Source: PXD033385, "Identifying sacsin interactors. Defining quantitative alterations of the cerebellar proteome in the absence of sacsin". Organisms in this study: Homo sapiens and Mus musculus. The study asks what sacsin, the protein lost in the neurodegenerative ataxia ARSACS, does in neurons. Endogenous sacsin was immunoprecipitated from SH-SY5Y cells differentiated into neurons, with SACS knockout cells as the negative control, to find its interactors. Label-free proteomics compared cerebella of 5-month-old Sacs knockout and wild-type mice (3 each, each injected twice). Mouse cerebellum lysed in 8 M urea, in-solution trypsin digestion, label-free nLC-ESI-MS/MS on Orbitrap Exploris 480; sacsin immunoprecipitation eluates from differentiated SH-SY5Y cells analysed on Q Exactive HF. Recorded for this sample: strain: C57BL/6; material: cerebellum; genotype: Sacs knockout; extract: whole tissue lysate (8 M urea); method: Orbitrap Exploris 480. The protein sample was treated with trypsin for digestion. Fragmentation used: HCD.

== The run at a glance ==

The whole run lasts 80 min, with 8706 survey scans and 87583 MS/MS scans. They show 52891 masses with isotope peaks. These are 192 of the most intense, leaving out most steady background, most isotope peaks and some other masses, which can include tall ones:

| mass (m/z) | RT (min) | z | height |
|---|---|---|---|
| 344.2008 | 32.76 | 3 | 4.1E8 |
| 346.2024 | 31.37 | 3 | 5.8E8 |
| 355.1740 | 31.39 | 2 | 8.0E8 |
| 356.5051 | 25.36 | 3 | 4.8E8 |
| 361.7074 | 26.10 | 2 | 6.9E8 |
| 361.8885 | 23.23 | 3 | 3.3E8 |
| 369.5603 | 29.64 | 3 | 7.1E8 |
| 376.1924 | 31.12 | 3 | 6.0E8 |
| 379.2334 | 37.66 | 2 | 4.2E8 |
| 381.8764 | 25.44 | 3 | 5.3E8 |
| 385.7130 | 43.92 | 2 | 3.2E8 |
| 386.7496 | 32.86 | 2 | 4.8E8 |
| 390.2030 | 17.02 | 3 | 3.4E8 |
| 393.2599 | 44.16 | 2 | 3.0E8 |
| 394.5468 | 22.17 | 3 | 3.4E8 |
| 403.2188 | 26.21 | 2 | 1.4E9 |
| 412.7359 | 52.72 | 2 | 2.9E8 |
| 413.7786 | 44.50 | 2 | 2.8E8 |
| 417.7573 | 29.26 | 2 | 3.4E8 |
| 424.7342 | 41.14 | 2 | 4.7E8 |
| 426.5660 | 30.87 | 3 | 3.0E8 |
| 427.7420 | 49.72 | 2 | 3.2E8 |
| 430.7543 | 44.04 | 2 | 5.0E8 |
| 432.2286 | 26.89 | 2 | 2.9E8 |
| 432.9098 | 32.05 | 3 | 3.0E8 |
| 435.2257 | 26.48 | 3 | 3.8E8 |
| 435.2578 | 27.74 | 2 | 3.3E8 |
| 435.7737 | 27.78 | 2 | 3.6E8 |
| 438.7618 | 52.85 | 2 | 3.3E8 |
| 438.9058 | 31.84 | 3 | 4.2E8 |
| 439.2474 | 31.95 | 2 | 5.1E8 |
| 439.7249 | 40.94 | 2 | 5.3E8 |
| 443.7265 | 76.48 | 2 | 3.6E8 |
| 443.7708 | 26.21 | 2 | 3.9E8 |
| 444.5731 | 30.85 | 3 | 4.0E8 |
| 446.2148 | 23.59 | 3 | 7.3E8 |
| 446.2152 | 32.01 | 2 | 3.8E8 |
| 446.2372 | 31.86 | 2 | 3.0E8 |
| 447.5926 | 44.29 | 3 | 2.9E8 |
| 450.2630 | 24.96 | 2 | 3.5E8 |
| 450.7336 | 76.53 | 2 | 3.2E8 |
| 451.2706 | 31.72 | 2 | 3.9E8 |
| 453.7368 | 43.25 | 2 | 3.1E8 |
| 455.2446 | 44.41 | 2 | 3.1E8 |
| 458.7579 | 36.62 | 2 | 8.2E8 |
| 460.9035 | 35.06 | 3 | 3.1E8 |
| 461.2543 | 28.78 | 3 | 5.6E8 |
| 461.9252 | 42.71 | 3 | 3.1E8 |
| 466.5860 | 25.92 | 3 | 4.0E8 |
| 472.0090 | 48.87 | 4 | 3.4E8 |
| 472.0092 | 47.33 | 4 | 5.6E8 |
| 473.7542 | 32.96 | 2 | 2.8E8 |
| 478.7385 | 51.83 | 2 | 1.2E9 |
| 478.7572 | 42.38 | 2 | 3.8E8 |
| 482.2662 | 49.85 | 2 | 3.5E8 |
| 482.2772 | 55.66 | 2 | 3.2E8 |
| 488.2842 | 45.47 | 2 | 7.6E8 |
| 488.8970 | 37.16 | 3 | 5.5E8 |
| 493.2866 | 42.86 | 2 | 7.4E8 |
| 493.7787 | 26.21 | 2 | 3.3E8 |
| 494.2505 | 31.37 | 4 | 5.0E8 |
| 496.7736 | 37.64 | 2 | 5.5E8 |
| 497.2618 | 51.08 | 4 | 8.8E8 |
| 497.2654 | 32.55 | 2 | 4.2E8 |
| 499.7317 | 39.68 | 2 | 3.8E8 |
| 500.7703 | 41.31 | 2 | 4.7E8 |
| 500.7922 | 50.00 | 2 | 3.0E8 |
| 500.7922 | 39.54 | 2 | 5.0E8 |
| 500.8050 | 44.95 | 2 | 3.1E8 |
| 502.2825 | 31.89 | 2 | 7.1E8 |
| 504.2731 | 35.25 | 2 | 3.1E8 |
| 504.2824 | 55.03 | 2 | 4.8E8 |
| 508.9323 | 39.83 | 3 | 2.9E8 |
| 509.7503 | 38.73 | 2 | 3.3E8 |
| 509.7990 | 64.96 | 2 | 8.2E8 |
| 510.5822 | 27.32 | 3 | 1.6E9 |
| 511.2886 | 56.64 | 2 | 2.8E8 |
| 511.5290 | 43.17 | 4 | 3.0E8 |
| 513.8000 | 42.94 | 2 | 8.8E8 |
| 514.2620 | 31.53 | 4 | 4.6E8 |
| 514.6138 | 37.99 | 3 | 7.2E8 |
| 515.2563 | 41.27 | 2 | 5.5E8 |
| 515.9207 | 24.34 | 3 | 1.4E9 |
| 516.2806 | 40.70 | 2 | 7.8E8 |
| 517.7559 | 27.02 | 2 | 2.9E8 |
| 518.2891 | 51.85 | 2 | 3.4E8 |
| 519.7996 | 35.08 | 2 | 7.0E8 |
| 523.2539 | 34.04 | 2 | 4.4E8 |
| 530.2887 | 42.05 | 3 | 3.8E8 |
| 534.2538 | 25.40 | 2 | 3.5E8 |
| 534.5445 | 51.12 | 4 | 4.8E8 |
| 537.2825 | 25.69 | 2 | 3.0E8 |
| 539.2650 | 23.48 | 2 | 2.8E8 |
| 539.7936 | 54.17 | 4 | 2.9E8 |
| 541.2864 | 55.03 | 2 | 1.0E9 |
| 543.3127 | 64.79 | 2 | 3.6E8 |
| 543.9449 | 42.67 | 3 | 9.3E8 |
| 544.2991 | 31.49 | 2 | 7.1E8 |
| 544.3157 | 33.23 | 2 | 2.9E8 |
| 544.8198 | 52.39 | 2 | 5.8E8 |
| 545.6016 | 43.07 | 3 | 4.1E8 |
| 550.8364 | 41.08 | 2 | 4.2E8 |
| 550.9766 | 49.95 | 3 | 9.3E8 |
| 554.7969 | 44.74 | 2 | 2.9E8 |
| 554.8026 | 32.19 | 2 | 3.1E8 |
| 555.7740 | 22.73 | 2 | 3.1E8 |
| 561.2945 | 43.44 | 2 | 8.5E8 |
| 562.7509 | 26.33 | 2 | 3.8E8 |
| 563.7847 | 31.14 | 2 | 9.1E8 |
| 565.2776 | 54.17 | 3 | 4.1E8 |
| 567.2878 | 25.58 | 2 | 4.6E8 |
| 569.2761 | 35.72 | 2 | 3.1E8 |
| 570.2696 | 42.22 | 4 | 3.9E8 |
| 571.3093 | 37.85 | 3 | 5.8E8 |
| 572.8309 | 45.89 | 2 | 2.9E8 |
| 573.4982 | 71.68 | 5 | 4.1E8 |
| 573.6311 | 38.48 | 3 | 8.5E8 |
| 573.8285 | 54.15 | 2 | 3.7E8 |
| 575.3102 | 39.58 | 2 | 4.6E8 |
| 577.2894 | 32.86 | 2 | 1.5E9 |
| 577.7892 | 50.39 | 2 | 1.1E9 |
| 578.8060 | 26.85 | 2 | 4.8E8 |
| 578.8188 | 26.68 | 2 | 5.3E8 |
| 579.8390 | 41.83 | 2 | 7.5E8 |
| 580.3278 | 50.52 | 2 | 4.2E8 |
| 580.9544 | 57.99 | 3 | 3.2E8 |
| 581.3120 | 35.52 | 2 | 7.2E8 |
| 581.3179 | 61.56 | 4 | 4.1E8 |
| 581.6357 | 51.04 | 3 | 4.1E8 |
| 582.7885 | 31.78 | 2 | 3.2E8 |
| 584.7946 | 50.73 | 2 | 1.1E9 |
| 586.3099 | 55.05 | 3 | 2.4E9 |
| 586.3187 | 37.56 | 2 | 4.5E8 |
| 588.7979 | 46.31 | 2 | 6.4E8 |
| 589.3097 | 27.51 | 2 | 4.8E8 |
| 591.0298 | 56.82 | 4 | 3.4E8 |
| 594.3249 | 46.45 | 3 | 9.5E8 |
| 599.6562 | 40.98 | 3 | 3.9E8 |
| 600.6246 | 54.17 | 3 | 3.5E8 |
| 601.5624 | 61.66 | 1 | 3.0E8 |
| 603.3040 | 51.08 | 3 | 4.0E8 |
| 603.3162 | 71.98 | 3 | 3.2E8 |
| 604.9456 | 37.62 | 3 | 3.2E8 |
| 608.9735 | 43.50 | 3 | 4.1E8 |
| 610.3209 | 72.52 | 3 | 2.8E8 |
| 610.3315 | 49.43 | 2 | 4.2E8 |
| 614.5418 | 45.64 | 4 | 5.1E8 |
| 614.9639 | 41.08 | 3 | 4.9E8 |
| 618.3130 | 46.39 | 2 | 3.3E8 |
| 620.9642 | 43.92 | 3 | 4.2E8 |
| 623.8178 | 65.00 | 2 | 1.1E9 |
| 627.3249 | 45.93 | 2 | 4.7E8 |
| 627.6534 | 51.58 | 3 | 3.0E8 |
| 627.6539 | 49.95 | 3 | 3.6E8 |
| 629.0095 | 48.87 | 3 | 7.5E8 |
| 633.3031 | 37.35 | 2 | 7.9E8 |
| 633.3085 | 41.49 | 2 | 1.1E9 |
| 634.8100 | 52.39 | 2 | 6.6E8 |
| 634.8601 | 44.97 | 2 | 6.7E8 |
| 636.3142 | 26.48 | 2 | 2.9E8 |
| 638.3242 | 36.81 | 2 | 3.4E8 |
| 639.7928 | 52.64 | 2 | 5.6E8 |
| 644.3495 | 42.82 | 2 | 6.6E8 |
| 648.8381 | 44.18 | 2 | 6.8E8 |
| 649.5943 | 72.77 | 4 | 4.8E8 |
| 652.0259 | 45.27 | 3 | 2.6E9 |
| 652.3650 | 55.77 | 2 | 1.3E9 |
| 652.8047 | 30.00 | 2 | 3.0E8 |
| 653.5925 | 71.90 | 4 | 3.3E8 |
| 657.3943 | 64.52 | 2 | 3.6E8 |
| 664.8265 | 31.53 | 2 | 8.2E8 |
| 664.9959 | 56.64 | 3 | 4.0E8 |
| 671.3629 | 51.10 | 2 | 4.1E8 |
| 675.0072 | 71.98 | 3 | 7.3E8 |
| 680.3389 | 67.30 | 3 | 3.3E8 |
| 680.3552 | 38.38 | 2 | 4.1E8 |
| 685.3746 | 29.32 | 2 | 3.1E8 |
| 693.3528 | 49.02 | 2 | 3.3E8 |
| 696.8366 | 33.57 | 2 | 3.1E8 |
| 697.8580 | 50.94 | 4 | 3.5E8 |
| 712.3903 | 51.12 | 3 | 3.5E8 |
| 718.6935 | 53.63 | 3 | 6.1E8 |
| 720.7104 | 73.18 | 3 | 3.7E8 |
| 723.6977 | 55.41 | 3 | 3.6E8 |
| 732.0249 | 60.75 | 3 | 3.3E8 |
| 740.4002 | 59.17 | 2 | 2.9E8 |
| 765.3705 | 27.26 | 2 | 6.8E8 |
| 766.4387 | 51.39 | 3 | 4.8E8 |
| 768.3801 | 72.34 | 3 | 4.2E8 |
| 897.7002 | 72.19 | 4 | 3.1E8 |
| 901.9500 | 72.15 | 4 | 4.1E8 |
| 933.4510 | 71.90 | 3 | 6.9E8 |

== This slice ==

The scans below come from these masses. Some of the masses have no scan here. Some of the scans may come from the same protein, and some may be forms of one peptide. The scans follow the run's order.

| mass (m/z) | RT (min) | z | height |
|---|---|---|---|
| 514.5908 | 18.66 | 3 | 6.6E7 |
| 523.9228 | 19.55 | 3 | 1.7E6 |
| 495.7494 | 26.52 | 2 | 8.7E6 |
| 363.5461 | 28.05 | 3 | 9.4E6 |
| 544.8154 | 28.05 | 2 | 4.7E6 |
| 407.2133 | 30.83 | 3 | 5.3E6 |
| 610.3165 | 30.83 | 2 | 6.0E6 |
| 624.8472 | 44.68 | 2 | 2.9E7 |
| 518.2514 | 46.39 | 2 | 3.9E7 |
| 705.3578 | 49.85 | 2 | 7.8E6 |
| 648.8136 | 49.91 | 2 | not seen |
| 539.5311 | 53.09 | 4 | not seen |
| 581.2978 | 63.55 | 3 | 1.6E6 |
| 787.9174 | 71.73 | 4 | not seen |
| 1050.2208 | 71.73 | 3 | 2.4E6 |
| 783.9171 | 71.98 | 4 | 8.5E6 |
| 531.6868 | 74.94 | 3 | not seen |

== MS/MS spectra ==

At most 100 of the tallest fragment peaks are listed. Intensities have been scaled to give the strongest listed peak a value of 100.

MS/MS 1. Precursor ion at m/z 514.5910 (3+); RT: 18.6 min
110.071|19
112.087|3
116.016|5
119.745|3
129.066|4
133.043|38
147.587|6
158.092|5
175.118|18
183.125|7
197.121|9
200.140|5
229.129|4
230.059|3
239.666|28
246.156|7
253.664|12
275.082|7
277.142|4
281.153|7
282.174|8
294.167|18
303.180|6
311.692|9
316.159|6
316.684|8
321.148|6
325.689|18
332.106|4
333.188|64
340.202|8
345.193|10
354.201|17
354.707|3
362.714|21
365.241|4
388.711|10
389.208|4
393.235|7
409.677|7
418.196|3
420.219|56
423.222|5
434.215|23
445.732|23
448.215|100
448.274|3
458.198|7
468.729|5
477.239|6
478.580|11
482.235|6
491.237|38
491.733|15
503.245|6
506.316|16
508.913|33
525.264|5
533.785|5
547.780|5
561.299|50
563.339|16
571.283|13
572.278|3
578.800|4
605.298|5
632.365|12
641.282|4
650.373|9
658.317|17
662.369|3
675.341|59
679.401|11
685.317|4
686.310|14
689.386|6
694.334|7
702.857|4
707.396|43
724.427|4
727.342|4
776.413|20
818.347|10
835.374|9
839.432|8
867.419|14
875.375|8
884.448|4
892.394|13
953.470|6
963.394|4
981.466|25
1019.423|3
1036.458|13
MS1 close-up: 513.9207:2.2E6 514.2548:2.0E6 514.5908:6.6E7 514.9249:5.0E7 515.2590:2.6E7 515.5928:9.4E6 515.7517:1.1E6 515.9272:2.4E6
Leading candidate: HRVIGSGC[+57.0215]NLDSAR [99%]
Annotated peaks: 448.215 is y(4); 333.188 is y(3); 675.341 is y(6); 561.299 is y(5); 707.396 is b(7); 133.043 is imm. C(cam); 491.237 is b(9)++; 508.913 is precursor-NH3+++; 981.466 is b(9); 434.215 is b(8)++; 110.071 is imm. H; 175.118 is y(1); 325.689 is b(6)++; 294.167 is b(2); 658.317 is y(6)-NH3; 354.201 is b(7)++; 506.316 is b(4); 563.339 is b(5); 867.419 is b(8); 892.394 is y(8); 1036.458 is y(10); 253.664 is b(4)++; 632.365 is b(6)-H2O; 679.401 is a(7); 345.193 is b(7)-H2O++; 818.347 is y(7)-NH3; 650.373 is b(6); 835.374 is y(7); 197.121 is b(3)++; 282.174 is b(5)++; 839.432 is a(8); 875.375 is y(8)-NH3; 316.684 is b(6)-H2O++; 694.334 is y(13)-NH3++; 393.235 is b(3); 281.153 is y(5)++; 246.156 is y(2); 409.677 is y(7)-NH3++; 275.082 is int. C[+57.0215]N; 689.386 is b(7)-H2O; 953.470 is a(9); 316.159 is y(3)-NH3; 147.587 is b(2)++; 482.235 is b(9)-H2O++; 158.092 is y(1)-NH3; 547.780 is b(10)++; 605.298 is b(11)++; 229.129 is y(2)-NH3; 277.142 is b(2)-NH3; 702.857 is y(13)++; 365.241 is a(3); 1019.423 is y(10)-NH3; 112.087 is imm. R-NH3

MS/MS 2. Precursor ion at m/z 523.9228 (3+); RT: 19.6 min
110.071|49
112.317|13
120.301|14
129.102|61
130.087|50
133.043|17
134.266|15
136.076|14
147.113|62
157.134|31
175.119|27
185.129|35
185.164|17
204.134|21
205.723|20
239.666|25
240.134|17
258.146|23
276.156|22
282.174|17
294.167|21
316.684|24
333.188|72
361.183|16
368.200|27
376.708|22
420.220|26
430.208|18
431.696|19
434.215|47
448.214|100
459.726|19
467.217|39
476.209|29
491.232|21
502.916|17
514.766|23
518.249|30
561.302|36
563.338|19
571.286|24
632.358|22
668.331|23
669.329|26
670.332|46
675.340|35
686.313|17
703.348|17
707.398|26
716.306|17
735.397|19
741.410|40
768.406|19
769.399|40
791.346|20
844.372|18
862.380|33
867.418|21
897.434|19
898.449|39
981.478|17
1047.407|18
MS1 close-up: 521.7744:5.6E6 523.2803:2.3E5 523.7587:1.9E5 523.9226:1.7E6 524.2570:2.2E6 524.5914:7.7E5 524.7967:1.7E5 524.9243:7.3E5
Relative to scan 1, the neutral mass is about 28.00 Da heavier. Shared peaks include scan 1's b(2), b(5), b(5)++, y(1), y(3), y(4), y(5) and y(6). Moved by the same mass, divided by the ion's charge: that scan's b(7) to 735.397, b(7)++ to 368.200.
Leading candidate: HRVIGS[+27.9949]GC[+57.0215]NLDSAR [55%]; HRVIGSGC[+57.0215]NLDS[+27.9949]AR [25%]; something unlisted [20%]
The fragments leave the site open.
Annotated peaks, assuming the first: 448.214 is y(4); 333.188 is y(3); 110.071 is imm. H; 561.302 is y(5); 675.340 is y(6); 518.249 is precursor-NH3+++; 368.200 is b(7)++; 175.119 is y(1); 707.398 is a(7); 276.156 is b(2)-H2O; 294.167 is b(2); 563.338 is b(5); 735.397 is b(7); 1047.407 is y(10)-NH3; 430.208 is y(4)-H2O; 133.043 is imm. C(cam); 282.174 is b(5)++

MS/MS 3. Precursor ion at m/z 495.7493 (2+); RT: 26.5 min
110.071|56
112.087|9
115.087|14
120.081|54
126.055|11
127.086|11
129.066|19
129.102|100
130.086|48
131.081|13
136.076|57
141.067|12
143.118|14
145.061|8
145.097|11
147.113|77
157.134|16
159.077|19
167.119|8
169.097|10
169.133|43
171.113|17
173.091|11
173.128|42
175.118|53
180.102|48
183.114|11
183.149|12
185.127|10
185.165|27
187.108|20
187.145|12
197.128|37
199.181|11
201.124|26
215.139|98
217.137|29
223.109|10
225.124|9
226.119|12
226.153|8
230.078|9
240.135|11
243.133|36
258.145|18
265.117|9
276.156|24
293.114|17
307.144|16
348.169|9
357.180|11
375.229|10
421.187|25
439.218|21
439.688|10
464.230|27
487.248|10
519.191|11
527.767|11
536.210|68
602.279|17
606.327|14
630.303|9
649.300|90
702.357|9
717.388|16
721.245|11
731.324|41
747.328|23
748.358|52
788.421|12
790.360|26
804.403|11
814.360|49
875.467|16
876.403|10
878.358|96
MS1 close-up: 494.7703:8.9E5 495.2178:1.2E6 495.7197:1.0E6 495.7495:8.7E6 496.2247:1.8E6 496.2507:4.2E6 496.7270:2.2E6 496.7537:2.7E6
Leading candidate: ELVLDNC[+57.0215]K [99%]
Annotated peaks: 129.102 is y(1)-H2O; 215.139 is a(2); 649.300 is y(5); 147.113 is y(1); 536.210 is y(4); 748.358 is y(6); 130.086 is y(1)-NH3; 243.133 is b(2); 421.187 is y(3); 307.144 is y(2); 519.191 is y(4)-NH3; 225.124 is b(2)-H2O

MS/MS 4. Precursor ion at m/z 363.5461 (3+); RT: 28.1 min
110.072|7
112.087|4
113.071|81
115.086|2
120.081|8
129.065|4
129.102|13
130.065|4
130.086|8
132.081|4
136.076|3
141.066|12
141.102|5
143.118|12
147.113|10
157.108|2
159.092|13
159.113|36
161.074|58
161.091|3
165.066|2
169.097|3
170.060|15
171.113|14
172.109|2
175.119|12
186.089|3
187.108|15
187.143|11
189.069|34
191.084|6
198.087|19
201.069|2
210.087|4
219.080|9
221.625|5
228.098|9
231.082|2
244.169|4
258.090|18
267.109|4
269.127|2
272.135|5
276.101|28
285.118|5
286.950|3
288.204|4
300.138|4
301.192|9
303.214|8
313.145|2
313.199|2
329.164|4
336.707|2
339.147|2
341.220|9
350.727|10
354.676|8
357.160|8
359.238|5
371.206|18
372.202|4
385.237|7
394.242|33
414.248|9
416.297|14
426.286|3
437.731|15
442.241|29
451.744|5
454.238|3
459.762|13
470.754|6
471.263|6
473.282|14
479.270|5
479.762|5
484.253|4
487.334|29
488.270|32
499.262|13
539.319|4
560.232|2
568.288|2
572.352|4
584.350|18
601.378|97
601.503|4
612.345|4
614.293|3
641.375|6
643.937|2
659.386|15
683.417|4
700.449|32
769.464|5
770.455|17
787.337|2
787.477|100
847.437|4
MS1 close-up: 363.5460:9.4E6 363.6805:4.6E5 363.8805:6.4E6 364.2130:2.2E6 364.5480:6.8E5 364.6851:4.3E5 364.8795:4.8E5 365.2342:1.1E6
Leading candidate: IGMSVNAIRK [50%]; IGMSVNALRK [50%]
I/L variants: identical fragment masses.
Annotated peaks, assuming the first: 787.477 is y(7); 601.378 is y(5); 161.074 is int. GM-CO; 159.113 is int. SV-CO; 189.069 is int. GM; 394.242 is y(7)++; 488.270 is y(9)++; 700.449 is y(6); 487.334 is y(4); 276.101 is int. GMS; 258.090 is int. GMS-H2O; 584.350 is y(5)-NH3; 770.455 is y(7)-NH3; 187.108 is int. SV; 416.297 is y(3); 171.113 is b(2); 129.102 is y(1)-H2O; 459.762 is y(8)++; 143.118 is a(2); 147.113 is y(1); 350.727 is y(6)++; 219.080 is int. MS; 301.192 is y(5)++; 130.086 is y(1)-NH3; 303.214 is y(2); 385.237 is y(7)-H2O++; 191.084 is int. MS-CO; 479.270 is y(9)-H2O++; 769.464 is y(7)-H2O; 479.762 is y(9)-NH3++; 112.087 is imm. R-NH3; 683.417 is y(6)-NH3; 244.169 is y(4)++; 186.089 is int. NA; 169.097 is int. SV-H2O; 201.069 is int. MS-H2O

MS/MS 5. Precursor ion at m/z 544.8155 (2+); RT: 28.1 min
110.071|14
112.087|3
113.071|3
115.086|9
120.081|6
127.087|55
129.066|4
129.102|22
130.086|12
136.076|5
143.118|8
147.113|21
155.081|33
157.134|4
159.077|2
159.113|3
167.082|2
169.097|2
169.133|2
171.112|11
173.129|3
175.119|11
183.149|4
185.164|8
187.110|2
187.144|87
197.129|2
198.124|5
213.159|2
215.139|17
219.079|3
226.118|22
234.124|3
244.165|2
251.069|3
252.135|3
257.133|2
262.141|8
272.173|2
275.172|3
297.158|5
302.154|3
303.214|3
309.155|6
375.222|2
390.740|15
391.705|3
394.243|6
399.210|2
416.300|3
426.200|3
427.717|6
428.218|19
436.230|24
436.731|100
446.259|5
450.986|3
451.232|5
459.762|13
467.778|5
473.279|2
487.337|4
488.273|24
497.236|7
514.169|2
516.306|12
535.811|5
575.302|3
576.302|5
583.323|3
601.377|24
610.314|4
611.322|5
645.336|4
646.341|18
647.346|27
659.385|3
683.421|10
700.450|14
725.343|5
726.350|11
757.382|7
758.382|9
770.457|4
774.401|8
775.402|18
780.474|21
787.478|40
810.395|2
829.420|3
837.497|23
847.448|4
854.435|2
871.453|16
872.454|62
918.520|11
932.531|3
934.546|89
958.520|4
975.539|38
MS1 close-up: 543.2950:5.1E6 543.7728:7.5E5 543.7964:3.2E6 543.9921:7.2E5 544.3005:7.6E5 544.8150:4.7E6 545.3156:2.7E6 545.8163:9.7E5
Leading candidate: IGMSVNAIRK [50%]; IGMSVNALRK [50%]
I/L variants: identical fragment masses.
Annotated peaks, assuming the first: 787.478 is y(7); 975.539 is y(9); 488.273 is y(9)++; 601.377 is y(5); 129.102 is y(1)-H2O; 147.113 is y(1); 700.450 is y(6); 459.762 is y(8)++; 130.086 is y(1)-NH3; 171.112 is b(2); 918.520 is y(8); 683.421 is y(6)-NH3; 143.118 is a(2); 394.243 is y(7)++; 535.811 is precursor-H2O++; 770.457 is y(7)-NH3; 487.337 is y(4); 958.520 is y(9)-NH3; 416.300 is y(3); 303.214 is y(2); 302.154 is b(3); 112.087 is imm. R-NH3
Likely also present: TLPQAEALDK [z=2] - 215.139 is b(2); 262.141 is y(2); 375.222 is y(3); 446.259 is y(4); 575.302 is y(5); 646.341 is y(6); 774.401 is y(7); 871.453 is y(8)

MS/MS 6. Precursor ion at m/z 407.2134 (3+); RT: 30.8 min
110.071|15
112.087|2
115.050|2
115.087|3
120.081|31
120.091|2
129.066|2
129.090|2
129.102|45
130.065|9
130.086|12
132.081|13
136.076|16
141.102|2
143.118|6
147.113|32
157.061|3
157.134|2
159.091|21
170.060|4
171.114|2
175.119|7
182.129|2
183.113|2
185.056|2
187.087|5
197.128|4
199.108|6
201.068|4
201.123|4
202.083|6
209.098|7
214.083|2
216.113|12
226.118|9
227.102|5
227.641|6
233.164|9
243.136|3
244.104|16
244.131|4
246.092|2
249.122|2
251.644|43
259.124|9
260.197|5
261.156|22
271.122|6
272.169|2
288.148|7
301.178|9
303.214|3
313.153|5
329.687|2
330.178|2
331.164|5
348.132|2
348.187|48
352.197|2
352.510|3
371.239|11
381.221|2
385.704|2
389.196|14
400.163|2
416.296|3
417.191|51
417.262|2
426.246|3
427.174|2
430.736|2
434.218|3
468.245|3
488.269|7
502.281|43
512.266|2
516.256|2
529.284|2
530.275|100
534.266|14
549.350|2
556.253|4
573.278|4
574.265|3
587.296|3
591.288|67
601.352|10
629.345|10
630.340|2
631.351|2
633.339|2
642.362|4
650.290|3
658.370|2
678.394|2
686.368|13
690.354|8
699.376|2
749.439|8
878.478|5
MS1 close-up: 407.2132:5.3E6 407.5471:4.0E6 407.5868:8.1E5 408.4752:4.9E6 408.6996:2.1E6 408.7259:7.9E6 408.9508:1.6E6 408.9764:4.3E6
Leading candidate: MREIVGWSNK [99%]
Annotated peaks: 530.275 is b(4); 591.288 is y(5); 417.191 is b(3); 348.187 is y(3); 129.102 is y(1)-H2O; 502.281 is a(4); 147.113 is y(1); 261.156 is y(2); 159.091 is imm. W; 389.196 is a(3); 534.266 is y(4); 686.368 is b(6); 130.086 is y(1)-NH3; 601.352 is a(5); 629.345 is b(5); 259.124 is y(4)-NH3++; 690.354 is y(6); 288.148 is b(2); 209.098 is b(3)++; 271.122 is b(2)-NH3; 202.083 is int. SN; 331.164 is y(3)-NH3; 573.278 is y(5)-H2O; 244.131 is y(2)-NH3; 574.265 is y(5)-NH3; 243.136 is int. EI; 112.087 is imm. R-NH3; 400.163 is b(3)-NH3; 330.178 is y(3)-H2O; 516.256 is y(4)-H2O; 512.266 is b(4)-H2O; 658.370 is a(6)

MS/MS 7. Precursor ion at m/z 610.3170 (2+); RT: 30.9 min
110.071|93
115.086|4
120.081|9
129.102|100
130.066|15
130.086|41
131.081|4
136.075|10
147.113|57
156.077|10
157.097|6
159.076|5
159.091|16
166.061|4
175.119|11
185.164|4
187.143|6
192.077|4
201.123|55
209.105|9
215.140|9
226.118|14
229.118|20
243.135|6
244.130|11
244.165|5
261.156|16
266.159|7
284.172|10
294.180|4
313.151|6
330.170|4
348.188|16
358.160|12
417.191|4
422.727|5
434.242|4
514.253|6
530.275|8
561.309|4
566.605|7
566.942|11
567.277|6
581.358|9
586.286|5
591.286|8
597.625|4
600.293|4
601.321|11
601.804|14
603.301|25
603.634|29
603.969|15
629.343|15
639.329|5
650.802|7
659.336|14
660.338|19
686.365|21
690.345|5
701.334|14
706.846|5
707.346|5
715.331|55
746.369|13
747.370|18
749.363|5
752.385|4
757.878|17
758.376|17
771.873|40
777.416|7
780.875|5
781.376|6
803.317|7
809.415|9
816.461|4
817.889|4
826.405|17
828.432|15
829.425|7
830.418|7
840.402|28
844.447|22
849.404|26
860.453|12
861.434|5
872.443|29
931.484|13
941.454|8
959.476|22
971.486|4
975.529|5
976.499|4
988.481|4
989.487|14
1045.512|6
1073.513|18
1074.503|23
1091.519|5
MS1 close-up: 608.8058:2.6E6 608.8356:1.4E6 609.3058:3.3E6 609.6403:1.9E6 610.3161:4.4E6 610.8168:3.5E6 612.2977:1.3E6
The same neutral mass as scan 6, at another charge and at about the same time. Recurring here: scan 6's b(3), b(4), b(5), b(6), y(1), y(2), y(3) and y(5).
Leading candidate: MREIVGWSNK [99%]
Annotated peaks: 129.102 is y(1)-H2O; 147.113 is y(1); 130.086 is y(1)-NH3; 872.443 is b(7); 959.476 is b(8); 844.447 is a(7); 686.365 is b(6); 1073.513 is b(9); 348.188 is y(3); 159.091 is imm. W; 261.156 is y(2); 629.343 is b(5); 601.804 is precursor-NH3++; 931.484 is a(8); 244.130 is y(2)-NH3; 591.286 is y(5); 530.275 is b(4); 417.191 is b(3)

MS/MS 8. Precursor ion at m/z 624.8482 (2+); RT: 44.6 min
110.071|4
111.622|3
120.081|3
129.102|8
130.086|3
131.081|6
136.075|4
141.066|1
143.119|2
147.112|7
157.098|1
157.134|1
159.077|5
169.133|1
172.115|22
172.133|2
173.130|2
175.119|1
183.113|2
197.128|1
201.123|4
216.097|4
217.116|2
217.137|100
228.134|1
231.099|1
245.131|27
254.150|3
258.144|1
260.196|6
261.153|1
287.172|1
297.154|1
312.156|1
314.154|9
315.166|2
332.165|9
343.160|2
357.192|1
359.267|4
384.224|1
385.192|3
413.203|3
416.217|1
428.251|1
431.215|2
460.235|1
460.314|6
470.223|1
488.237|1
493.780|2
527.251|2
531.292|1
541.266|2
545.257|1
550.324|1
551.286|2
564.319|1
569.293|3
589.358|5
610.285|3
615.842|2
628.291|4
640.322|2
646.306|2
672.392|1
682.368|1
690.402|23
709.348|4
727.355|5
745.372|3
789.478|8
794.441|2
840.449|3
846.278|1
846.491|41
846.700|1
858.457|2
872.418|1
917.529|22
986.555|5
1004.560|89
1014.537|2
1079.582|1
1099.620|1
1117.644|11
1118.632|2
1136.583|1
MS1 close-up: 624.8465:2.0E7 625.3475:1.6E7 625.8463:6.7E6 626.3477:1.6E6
Leading candidate: MLSAGVTETVLK [99%]
Annotated peaks: 217.137 is a(2); 1004.560 is y(10); 846.491 is y(8); 245.131 is b(2); 690.402 is y(6); 917.529 is y(9); 1117.644 is y(11); 332.165 is b(3); 314.154 is b(3)-H2O; 789.478 is y(7); 129.102 is y(1)-H2O; 147.112 is y(1); 131.081 is int. SA-CO; 460.314 is y(4); 260.196 is y(2); 159.077 is int. SA; 986.555 is y(10)-H2O; 589.358 is y(5); 201.123 is int. LS; 216.097 is int. SAG; 359.267 is y(3); 130.086 is y(1)-NH3; 385.192 is b(4)-H2O; 315.166 is int. SAGV; 173.130 is int. LS-CO; 615.842 is precursor-H2O++; 493.780 is y(10)-H2O++; 183.113 is int. LS-H2O; 431.215 is int. VTET; 141.066 is int. SA-H2O; 258.144 is int. GVT; 550.324 is y(11)-H2O++; 672.392 is y(6)-H2O; 231.099 is int. TE; 157.098 is int. GV; 872.418 is b(9)-H2O; 228.134 is int. AGV

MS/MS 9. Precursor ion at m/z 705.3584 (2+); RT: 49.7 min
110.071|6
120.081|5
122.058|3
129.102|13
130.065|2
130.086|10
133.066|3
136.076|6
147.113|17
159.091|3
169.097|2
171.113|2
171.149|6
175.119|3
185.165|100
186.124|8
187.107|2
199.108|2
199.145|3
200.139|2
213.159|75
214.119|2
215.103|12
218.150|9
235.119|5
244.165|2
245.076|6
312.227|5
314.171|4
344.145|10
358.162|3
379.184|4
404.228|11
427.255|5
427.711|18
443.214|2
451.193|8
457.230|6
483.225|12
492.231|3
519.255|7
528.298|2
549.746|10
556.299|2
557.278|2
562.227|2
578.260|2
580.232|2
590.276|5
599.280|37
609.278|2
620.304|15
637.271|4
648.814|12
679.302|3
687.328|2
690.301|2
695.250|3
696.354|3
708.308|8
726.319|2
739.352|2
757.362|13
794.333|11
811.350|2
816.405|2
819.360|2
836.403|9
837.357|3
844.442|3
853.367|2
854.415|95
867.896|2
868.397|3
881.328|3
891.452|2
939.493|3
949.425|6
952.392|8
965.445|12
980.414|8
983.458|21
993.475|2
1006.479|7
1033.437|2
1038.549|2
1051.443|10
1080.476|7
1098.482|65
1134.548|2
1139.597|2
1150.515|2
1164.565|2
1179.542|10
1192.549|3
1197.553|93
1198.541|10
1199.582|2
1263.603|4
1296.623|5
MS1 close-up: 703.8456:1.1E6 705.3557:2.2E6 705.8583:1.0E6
Leading candidate: LVVDEPHTDWAK [99%]
Annotated peaks: 185.165 is a(2); 854.415 is y(7); 1197.553 is y(10); 213.159 is b(2); 1098.482 is y(9); 599.280 is y(10)++; 983.458 is y(8); 427.711 is y(7)++; 147.113 is y(1); 620.304 is y(5); 129.102 is y(1)-H2O; 757.362 is y(6); 648.814 is y(11)++; 965.445 is y(8)-H2O; 483.225 is y(8)-H2O++; 215.103 is int. VD; 404.228 is y(3); 549.746 is y(9)++; 344.145 is int. VDE; 130.086 is y(1)-NH3; 1179.542 is y(10)-H2O; 836.403 is y(7)-H2O; 218.150 is y(2); 451.193 is int. PHTD; 708.308 is int. PHTDWA; 1080.476 is y(9)-H2O; 1006.479 is b(9); 519.255 is y(4); 171.149 is int. VV-CO; 110.071 is imm. H; 245.076 is int. DE; 1296.623 is y(11); 427.255 is b(4); 590.276 is y(10)-H2O++; 235.119 is int. PH; 312.227 is b(3); 1263.603 is b(11); 637.271 is int. PHTDW; 314.171 is int. VVD; 379.184 is y(6)++; 696.354 is precursor-H2O++; 492.231 is y(8)++; 199.145 is int. VV; 159.091 is imm. W; 739.352 is y(6)-H2O; 556.299 is b(5); 200.139 is y(2)-H2O; 187.107 is int. VD-CO; 891.452 is b(8); 443.214 is int. VVDE; 528.298 is a(5)

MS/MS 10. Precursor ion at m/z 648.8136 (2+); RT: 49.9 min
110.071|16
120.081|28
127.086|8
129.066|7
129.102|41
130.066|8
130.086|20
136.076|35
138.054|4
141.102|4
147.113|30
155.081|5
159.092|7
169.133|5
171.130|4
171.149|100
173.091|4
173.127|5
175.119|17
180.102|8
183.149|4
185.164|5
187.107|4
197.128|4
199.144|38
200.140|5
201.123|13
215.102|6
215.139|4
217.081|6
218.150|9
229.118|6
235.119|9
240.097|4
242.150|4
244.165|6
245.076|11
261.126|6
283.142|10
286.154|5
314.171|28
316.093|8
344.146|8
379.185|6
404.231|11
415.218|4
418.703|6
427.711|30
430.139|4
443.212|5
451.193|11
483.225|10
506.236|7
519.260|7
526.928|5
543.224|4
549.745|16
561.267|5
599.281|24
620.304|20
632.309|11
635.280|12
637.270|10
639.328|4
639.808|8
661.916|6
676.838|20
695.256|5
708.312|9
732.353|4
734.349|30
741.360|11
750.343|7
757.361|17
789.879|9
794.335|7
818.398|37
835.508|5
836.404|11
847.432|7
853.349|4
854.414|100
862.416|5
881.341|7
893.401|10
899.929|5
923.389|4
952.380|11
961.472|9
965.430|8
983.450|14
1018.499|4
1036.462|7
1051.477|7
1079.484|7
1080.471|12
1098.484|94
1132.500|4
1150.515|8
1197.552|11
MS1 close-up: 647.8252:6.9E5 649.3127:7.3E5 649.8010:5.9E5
Against scan 9, the neutral mass is about 113.09 Da lighter. Shared peaks include scan 9's y(6)++, y(7), y(7)++, y(8), y(9), y(9)++, y(10) and y(10)++. Shifted by that mass: scan 9's b(3) to 199.144 (b(2) here), b(4) to 314.171 (b(3) here), b(5) to 443.212 (b(4) here), b(9) to 893.401 (b(8) here), b(11) to 1150.515 (b(10) here).
Leading candidate: VVDEPHTDWAK [99%]
Annotated peaks: 171.149 is a(2); 854.414 is y(7); 1098.484 is y(9); 129.102 is y(1)-H2O; 199.144 is b(2); 147.113 is y(1); 427.711 is y(7)++; 314.171 is b(3); 599.281 is y(10)++; 130.086 is y(1)-NH3; 620.304 is y(5); 757.361 is y(6); 110.071 is imm. H; 549.745 is y(9)++; 983.450 is y(8); 201.123 is y(2)-NH3; 1080.471 is y(9)-H2O; 245.076 is int. DE; 836.404 is y(7)-H2O; 1197.552 is y(10); 404.231 is y(3); 451.193 is int. PHTD; 483.225 is y(8)-H2O++; 893.401 is b(8); 637.270 is int. PHTDW; 218.150 is y(2); 235.119 is int. PH; 708.312 is int. PHTDWA; 639.808 is precursor-H2O++; 1150.515 is b(10); 344.146 is int. VDE; 519.260 is y(4); 1051.477 is a(9); 159.092 is imm. W; 1079.484 is b(9); 217.081 is int. TD; 215.102 is int. VD; 379.185 is y(6)++; 418.703 is y(7)-H2O++; 200.140 is y(2)-H2O; 443.212 is b(4); 415.218 is a(4); 187.107 is int. VD-CO; 1132.500 is b(10)-H2O

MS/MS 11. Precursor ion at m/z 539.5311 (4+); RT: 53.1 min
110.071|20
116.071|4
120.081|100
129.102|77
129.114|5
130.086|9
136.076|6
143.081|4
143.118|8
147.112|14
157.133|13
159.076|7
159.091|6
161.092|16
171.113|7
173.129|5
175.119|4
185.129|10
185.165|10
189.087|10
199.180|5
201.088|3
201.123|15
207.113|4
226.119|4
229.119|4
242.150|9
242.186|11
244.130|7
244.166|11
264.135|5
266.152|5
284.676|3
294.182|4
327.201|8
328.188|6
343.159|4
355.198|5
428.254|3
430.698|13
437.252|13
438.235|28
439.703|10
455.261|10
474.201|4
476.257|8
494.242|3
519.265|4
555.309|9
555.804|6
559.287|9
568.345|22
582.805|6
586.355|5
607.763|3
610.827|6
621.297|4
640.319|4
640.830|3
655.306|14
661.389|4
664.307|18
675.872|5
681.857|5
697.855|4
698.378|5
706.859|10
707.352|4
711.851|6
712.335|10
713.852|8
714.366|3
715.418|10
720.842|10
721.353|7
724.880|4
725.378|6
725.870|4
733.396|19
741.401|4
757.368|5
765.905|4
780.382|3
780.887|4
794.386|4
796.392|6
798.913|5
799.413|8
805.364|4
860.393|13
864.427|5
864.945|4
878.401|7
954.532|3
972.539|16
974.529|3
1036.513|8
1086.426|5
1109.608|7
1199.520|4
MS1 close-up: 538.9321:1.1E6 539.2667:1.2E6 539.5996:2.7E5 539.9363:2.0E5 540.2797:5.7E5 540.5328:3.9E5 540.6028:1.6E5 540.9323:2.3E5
Leading candidate: LKGEMMDLQHGSLFLQT[-18.0106]PK [90%]
Annotated peaks: 120.081 is imm. F; 129.102 is y(1)-H2O; 438.235 is y(4)-NH3; 568.345 is y(5); 110.071 is imm. H; 733.396 is y(13)++; 664.307 is b(12)++; 972.539 is y(9); 201.123 is int. SL; 147.112 is y(1); 655.306 is b(12)-H2O++; 437.252 is y(4)-H2O; 244.166 is y(2); 242.186 is b(2); 715.418 is y(6); 455.261 is y(4); 720.842 is b(13)++; 712.335 is b(13)-NH3++; 555.309 is y(10)++; 130.086 is y(1)-NH3; 559.287 is b(5); 242.150 is int. LQ; 799.413 is y(14)++ iso1; 327.201 is y(3); 1109.608 is y(10); 610.827 is y(11)-NH3++; 725.378 is y(13)-NH3++ iso1; 711.851 is b(13)-H2O++; 675.872 is y(12)++; 698.378 is y(6)-NH3; 798.913 is y(14)++; 864.427 is y(15)++; 173.129 is int. SL-CO; 229.119 is int. DL; 794.386 is b(14)++; 805.364 is b(7); 724.880 is y(13)-NH3++; 954.532 is y(9)-H2O; 284.676 is y(5)++; 428.254 is b(4)

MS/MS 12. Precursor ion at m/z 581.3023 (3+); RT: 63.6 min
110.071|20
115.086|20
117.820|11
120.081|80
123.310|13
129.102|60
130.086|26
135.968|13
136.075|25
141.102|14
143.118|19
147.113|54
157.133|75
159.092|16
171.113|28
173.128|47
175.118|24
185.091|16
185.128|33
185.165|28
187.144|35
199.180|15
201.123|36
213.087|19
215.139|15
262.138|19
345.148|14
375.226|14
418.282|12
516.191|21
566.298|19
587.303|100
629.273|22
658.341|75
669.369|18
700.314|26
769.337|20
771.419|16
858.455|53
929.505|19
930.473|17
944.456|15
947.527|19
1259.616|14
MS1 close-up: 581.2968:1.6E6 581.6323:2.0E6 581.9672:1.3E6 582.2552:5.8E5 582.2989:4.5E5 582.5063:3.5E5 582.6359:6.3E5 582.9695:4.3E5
Leading candidate: ALPSSEDLASLAPDLDK [90%]
Annotated peaks: 587.303 is y(5); 157.133 is a(2); 658.341 is y(6); 129.102 is y(1)-H2O; 147.113 is y(1); 858.455 is y(8); 173.128 is int. SL-CO; 201.123 is int. SL; 185.128 is b(2); 130.086 is y(1)-NH3; 700.314 is b(7); 629.273 is int. PSSEDL; 516.191 is int. PSSED; 213.087 is int. PD; 262.138 is y(2); 771.419 is y(7); 185.091 is int. PS; 375.226 is y(3)

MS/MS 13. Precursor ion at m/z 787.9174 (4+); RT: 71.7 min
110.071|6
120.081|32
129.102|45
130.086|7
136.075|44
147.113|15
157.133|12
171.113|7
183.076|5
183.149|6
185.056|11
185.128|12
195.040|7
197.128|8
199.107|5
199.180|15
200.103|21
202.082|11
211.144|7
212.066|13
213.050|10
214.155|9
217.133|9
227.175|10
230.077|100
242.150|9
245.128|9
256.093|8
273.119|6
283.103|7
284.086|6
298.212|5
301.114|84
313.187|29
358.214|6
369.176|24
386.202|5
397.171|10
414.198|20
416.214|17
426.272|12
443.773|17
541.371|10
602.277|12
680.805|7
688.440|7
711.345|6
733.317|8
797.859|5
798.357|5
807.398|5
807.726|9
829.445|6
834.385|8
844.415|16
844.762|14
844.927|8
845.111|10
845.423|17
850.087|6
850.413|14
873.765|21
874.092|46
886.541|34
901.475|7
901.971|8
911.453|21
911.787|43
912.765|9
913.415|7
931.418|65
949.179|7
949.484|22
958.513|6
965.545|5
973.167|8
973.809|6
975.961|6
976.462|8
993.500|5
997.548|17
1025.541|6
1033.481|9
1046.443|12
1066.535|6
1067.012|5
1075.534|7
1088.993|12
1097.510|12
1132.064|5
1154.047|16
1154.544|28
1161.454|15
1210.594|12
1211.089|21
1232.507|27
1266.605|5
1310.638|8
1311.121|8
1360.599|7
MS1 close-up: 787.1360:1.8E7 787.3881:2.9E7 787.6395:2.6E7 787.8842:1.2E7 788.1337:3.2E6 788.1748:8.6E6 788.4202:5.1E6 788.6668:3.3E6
Leading candidate: FPLIEQTYYPNHREM[+15.9949]LTLPTFPVVVK [90%]
Annotated peaks: 129.102 is y(1)-H2O; 136.075 is imm. Y; 886.541 is y(8); 120.081 is imm. F; 997.548 is y(17)++; 443.773 is y(8)++; 147.113 is y(1); 541.371 is y(5); 245.128 is b(2); 217.133 is a(2); 130.086 is y(1)-NH3; 688.440 is y(6); 110.071 is imm. H; 829.445 is b(7); 358.214 is b(3); 1132.064 is b(18)++; 1067.012 is b(17)-NH3++; 965.545 is y(17)-CH4SO++

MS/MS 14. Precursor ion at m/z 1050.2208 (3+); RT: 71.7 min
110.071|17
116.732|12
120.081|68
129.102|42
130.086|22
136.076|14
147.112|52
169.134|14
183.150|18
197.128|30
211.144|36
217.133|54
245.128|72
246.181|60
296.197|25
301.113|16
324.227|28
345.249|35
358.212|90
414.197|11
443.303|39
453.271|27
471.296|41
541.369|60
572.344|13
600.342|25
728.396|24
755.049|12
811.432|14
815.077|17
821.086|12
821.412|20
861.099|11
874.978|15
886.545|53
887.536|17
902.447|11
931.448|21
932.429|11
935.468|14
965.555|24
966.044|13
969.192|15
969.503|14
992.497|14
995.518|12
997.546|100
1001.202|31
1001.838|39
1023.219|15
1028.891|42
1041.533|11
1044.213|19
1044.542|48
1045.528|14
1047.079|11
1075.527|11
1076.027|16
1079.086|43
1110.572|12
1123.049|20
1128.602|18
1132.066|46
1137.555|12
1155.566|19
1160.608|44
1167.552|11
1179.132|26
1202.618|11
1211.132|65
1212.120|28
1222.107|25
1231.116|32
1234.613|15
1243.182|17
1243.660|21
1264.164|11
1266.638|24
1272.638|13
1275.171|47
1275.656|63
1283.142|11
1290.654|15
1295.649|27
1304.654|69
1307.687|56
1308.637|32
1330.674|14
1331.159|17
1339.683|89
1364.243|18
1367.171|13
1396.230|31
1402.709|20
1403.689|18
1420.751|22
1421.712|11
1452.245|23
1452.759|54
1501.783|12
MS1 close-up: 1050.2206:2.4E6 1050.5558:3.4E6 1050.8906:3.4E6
Same neutral mass as scan 13, at another charge and at about the same time. The peaks in common include that scan's b(2), b(3), b(18)++, y(1), y(5), y(8) and y(17)++.
Leading candidate: FPLIEQTYYPNHREM[+15.9949]LTLPTFPVVVK [98%]
Annotated peaks: 997.546 is y(17)++; 358.212 is b(3); 1339.683 is y(22)++; 245.128 is b(2); 1304.654 is b(21)++; 120.081 is imm. F; 1211.132 is y(20)++; 541.369 is y(5); 246.181 is y(2); 1307.687 is y(22)-CH4SO++; 1452.759 is y(24)++; 217.133 is a(2); 886.545 is y(8); 147.112 is y(1); 1044.542 is precursor-NH3+++; 1275.171 is y(21)++; 1132.066 is b(18)++; 1160.608 is y(19)++; 1079.086 is y(18)++; 1028.891 is precursor-CH4SO+++; 129.102 is y(1)-H2O; 471.296 is b(4); 443.303 is a(4); 211.144 is int. PL; 345.249 is y(3); 1231.116 is b(20)++; 1001.202 is y(25)+++; 1396.230 is y(23)++; 197.128 is int. PV; 324.227 is int. PLI; 1295.649 is b(21)-H2O++; 453.271 is int. PLIE; 1179.132 is y(20)-CH4SO++; 1222.107 is b(20)-H2O++; 296.197 is int. PVV; 600.342 is b(5); 965.555 is y(17)-CH4SO++; 728.396 is b(6); 1266.638 is y(21)-NH3++; 1452.245 is b(24)++; 130.086 is y(1)-NH3; 1402.709 is b(23)++; 1123.049 is b(18)-H2O++; 821.412 is b(13)-H2O++; 1044.213 is precursor-H2O+++; 1155.566 is b(9); 183.150 is int. PL-CO; 110.071 is imm. H; 1331.159 is y(22)-NH3++; 1076.027 is b(17)++ iso1; 1234.613 is b(10)-H2O; 169.134 is int. PV-CO; 811.432 is b(7)-H2O; 1330.674 is y(22)-H2O++; 136.076 is imm. Y; 992.497 is b(8); 572.344 is a(5); 1501.783 is b(25)++; 1137.555 is b(9)-H2O; 1202.618 is y(20)-NH3++; 1047.079 is y(18)-CH4SO++; 1075.527 is b(17)++

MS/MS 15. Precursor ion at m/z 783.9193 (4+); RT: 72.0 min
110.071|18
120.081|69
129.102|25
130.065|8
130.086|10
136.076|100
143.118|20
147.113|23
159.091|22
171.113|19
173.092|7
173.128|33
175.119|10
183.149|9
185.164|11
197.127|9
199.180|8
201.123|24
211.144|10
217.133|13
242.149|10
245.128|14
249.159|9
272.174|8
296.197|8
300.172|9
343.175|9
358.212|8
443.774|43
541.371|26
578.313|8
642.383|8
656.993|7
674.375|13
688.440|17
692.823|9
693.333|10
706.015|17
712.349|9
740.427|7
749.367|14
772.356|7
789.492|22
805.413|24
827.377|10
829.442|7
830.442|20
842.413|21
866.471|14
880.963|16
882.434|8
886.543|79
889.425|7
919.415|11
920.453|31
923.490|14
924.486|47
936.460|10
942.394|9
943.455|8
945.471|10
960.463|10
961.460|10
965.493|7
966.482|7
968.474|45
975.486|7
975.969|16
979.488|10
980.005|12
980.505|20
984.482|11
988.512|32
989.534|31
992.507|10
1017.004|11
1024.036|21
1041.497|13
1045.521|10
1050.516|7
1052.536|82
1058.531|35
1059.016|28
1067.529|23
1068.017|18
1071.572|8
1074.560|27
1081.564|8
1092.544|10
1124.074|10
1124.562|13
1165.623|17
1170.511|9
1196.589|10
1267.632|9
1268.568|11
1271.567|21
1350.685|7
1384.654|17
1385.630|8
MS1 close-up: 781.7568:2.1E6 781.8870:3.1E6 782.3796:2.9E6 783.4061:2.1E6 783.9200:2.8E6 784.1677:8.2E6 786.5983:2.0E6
Relative to scan 13, this peptide measures about 15.99 Da lighter. The peaks in common include scan 13's b(2), b(3), b(7), y(1), y(5), y(6), y(8) and y(8)++. Moved by the same mass, divided by the ion's charge: that scan's b(18)++ to 1124.074.
Leading candidate: FPLIEQTYYPNHREMLTLPTFPVVVK [99%]
Annotated peaks: 136.076 is imm. Y; 886.543 is y(8); 120.081 is imm. F; 443.774 is y(8)++; 1058.531 is b(17)-H2O++; 173.128 is y(3)++; 1059.016 is b(17)-NH3++; 541.371 is y(5); 129.102 is y(1)-H2O; 147.113 is y(1); 1067.529 is b(17)++; 789.492 is y(7); 110.071 is imm. H; 688.440 is y(6); 245.128 is b(2); 217.133 is a(2); 1017.004 is b(16)++; 130.086 is y(1)-NH3; 1124.074 is b(18)++; 992.507 is b(8); 960.463 is b(15)++; 358.212 is b(3); 296.197 is int. PVV; 975.486 is b(8)-NH3; 829.442 is b(7)

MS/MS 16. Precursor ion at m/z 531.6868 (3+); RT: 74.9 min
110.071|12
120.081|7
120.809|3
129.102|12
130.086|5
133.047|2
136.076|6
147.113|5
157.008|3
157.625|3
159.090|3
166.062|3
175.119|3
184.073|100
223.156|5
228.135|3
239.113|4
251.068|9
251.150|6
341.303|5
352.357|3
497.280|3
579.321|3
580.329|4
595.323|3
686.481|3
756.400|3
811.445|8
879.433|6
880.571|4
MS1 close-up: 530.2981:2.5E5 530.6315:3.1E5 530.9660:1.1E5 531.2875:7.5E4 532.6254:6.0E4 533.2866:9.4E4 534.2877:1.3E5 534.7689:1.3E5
Leading candidate: unknown

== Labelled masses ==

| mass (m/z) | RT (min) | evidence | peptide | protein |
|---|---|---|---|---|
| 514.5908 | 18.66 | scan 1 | HRVIGSGC[+57.0215]NLDSAR | Ldhb |
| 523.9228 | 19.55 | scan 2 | HRVIGS[+27.9949]GC[+57.0215]NLDSAR (uncertain) | Ldhb, if the peptide is right |
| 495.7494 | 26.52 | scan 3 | ELVLDNC[+57.0215]K | Anp32a (or a close relative) |
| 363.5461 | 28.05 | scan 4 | IGMSVNAIRK (I or L uncertain) | Tcea1 |
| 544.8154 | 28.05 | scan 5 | IGMSVNAIRK (I or L uncertain) | Tcea1 |
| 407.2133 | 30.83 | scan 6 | MREIVGWSNK | Gad1 |
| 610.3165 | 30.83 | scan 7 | MREIVGWSNK | Gad1 |
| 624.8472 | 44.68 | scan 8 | MLSAGVTETVLK | Rap1gds1 |
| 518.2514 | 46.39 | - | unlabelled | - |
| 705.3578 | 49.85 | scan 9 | LVVDEPHTDWAK | Syn2 |
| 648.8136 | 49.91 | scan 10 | VVDEPHTDWAK | Syn2 |
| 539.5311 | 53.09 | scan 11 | LKGEMMDLQHGSLFLQT[-18.0106]PK | Ldhb |
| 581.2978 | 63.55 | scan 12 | ALPSSEDLASLAPDLDK | Opa1 |
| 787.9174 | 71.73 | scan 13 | FPLIEQTYYPNHREM[+15.9949]LTLPTFPVVVK | Syn2 |
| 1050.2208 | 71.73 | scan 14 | FPLIEQTYYPNHREM[+15.9949]LTLPTFPVVVK | Syn2 |
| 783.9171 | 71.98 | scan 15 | FPLIEQTYYPNHREMLTLPTFPVVVK | Syn2 |
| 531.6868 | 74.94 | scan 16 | unlabelled | - |

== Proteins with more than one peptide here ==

- Scans 1 and 11: 2 peptides of L-lactate dehydrogenase B chain (Ldhb, P16125). These scans cover residues 59-77 and 157-170 of its 334 residues. Scan 2 may belong here too.
- Scans 9, 10, 13, 14 and 15: 3 peptides of Synapsin-2 (Syn2, Q64332). These scans cover residues 118-129 and 245-270 of its 586 residues.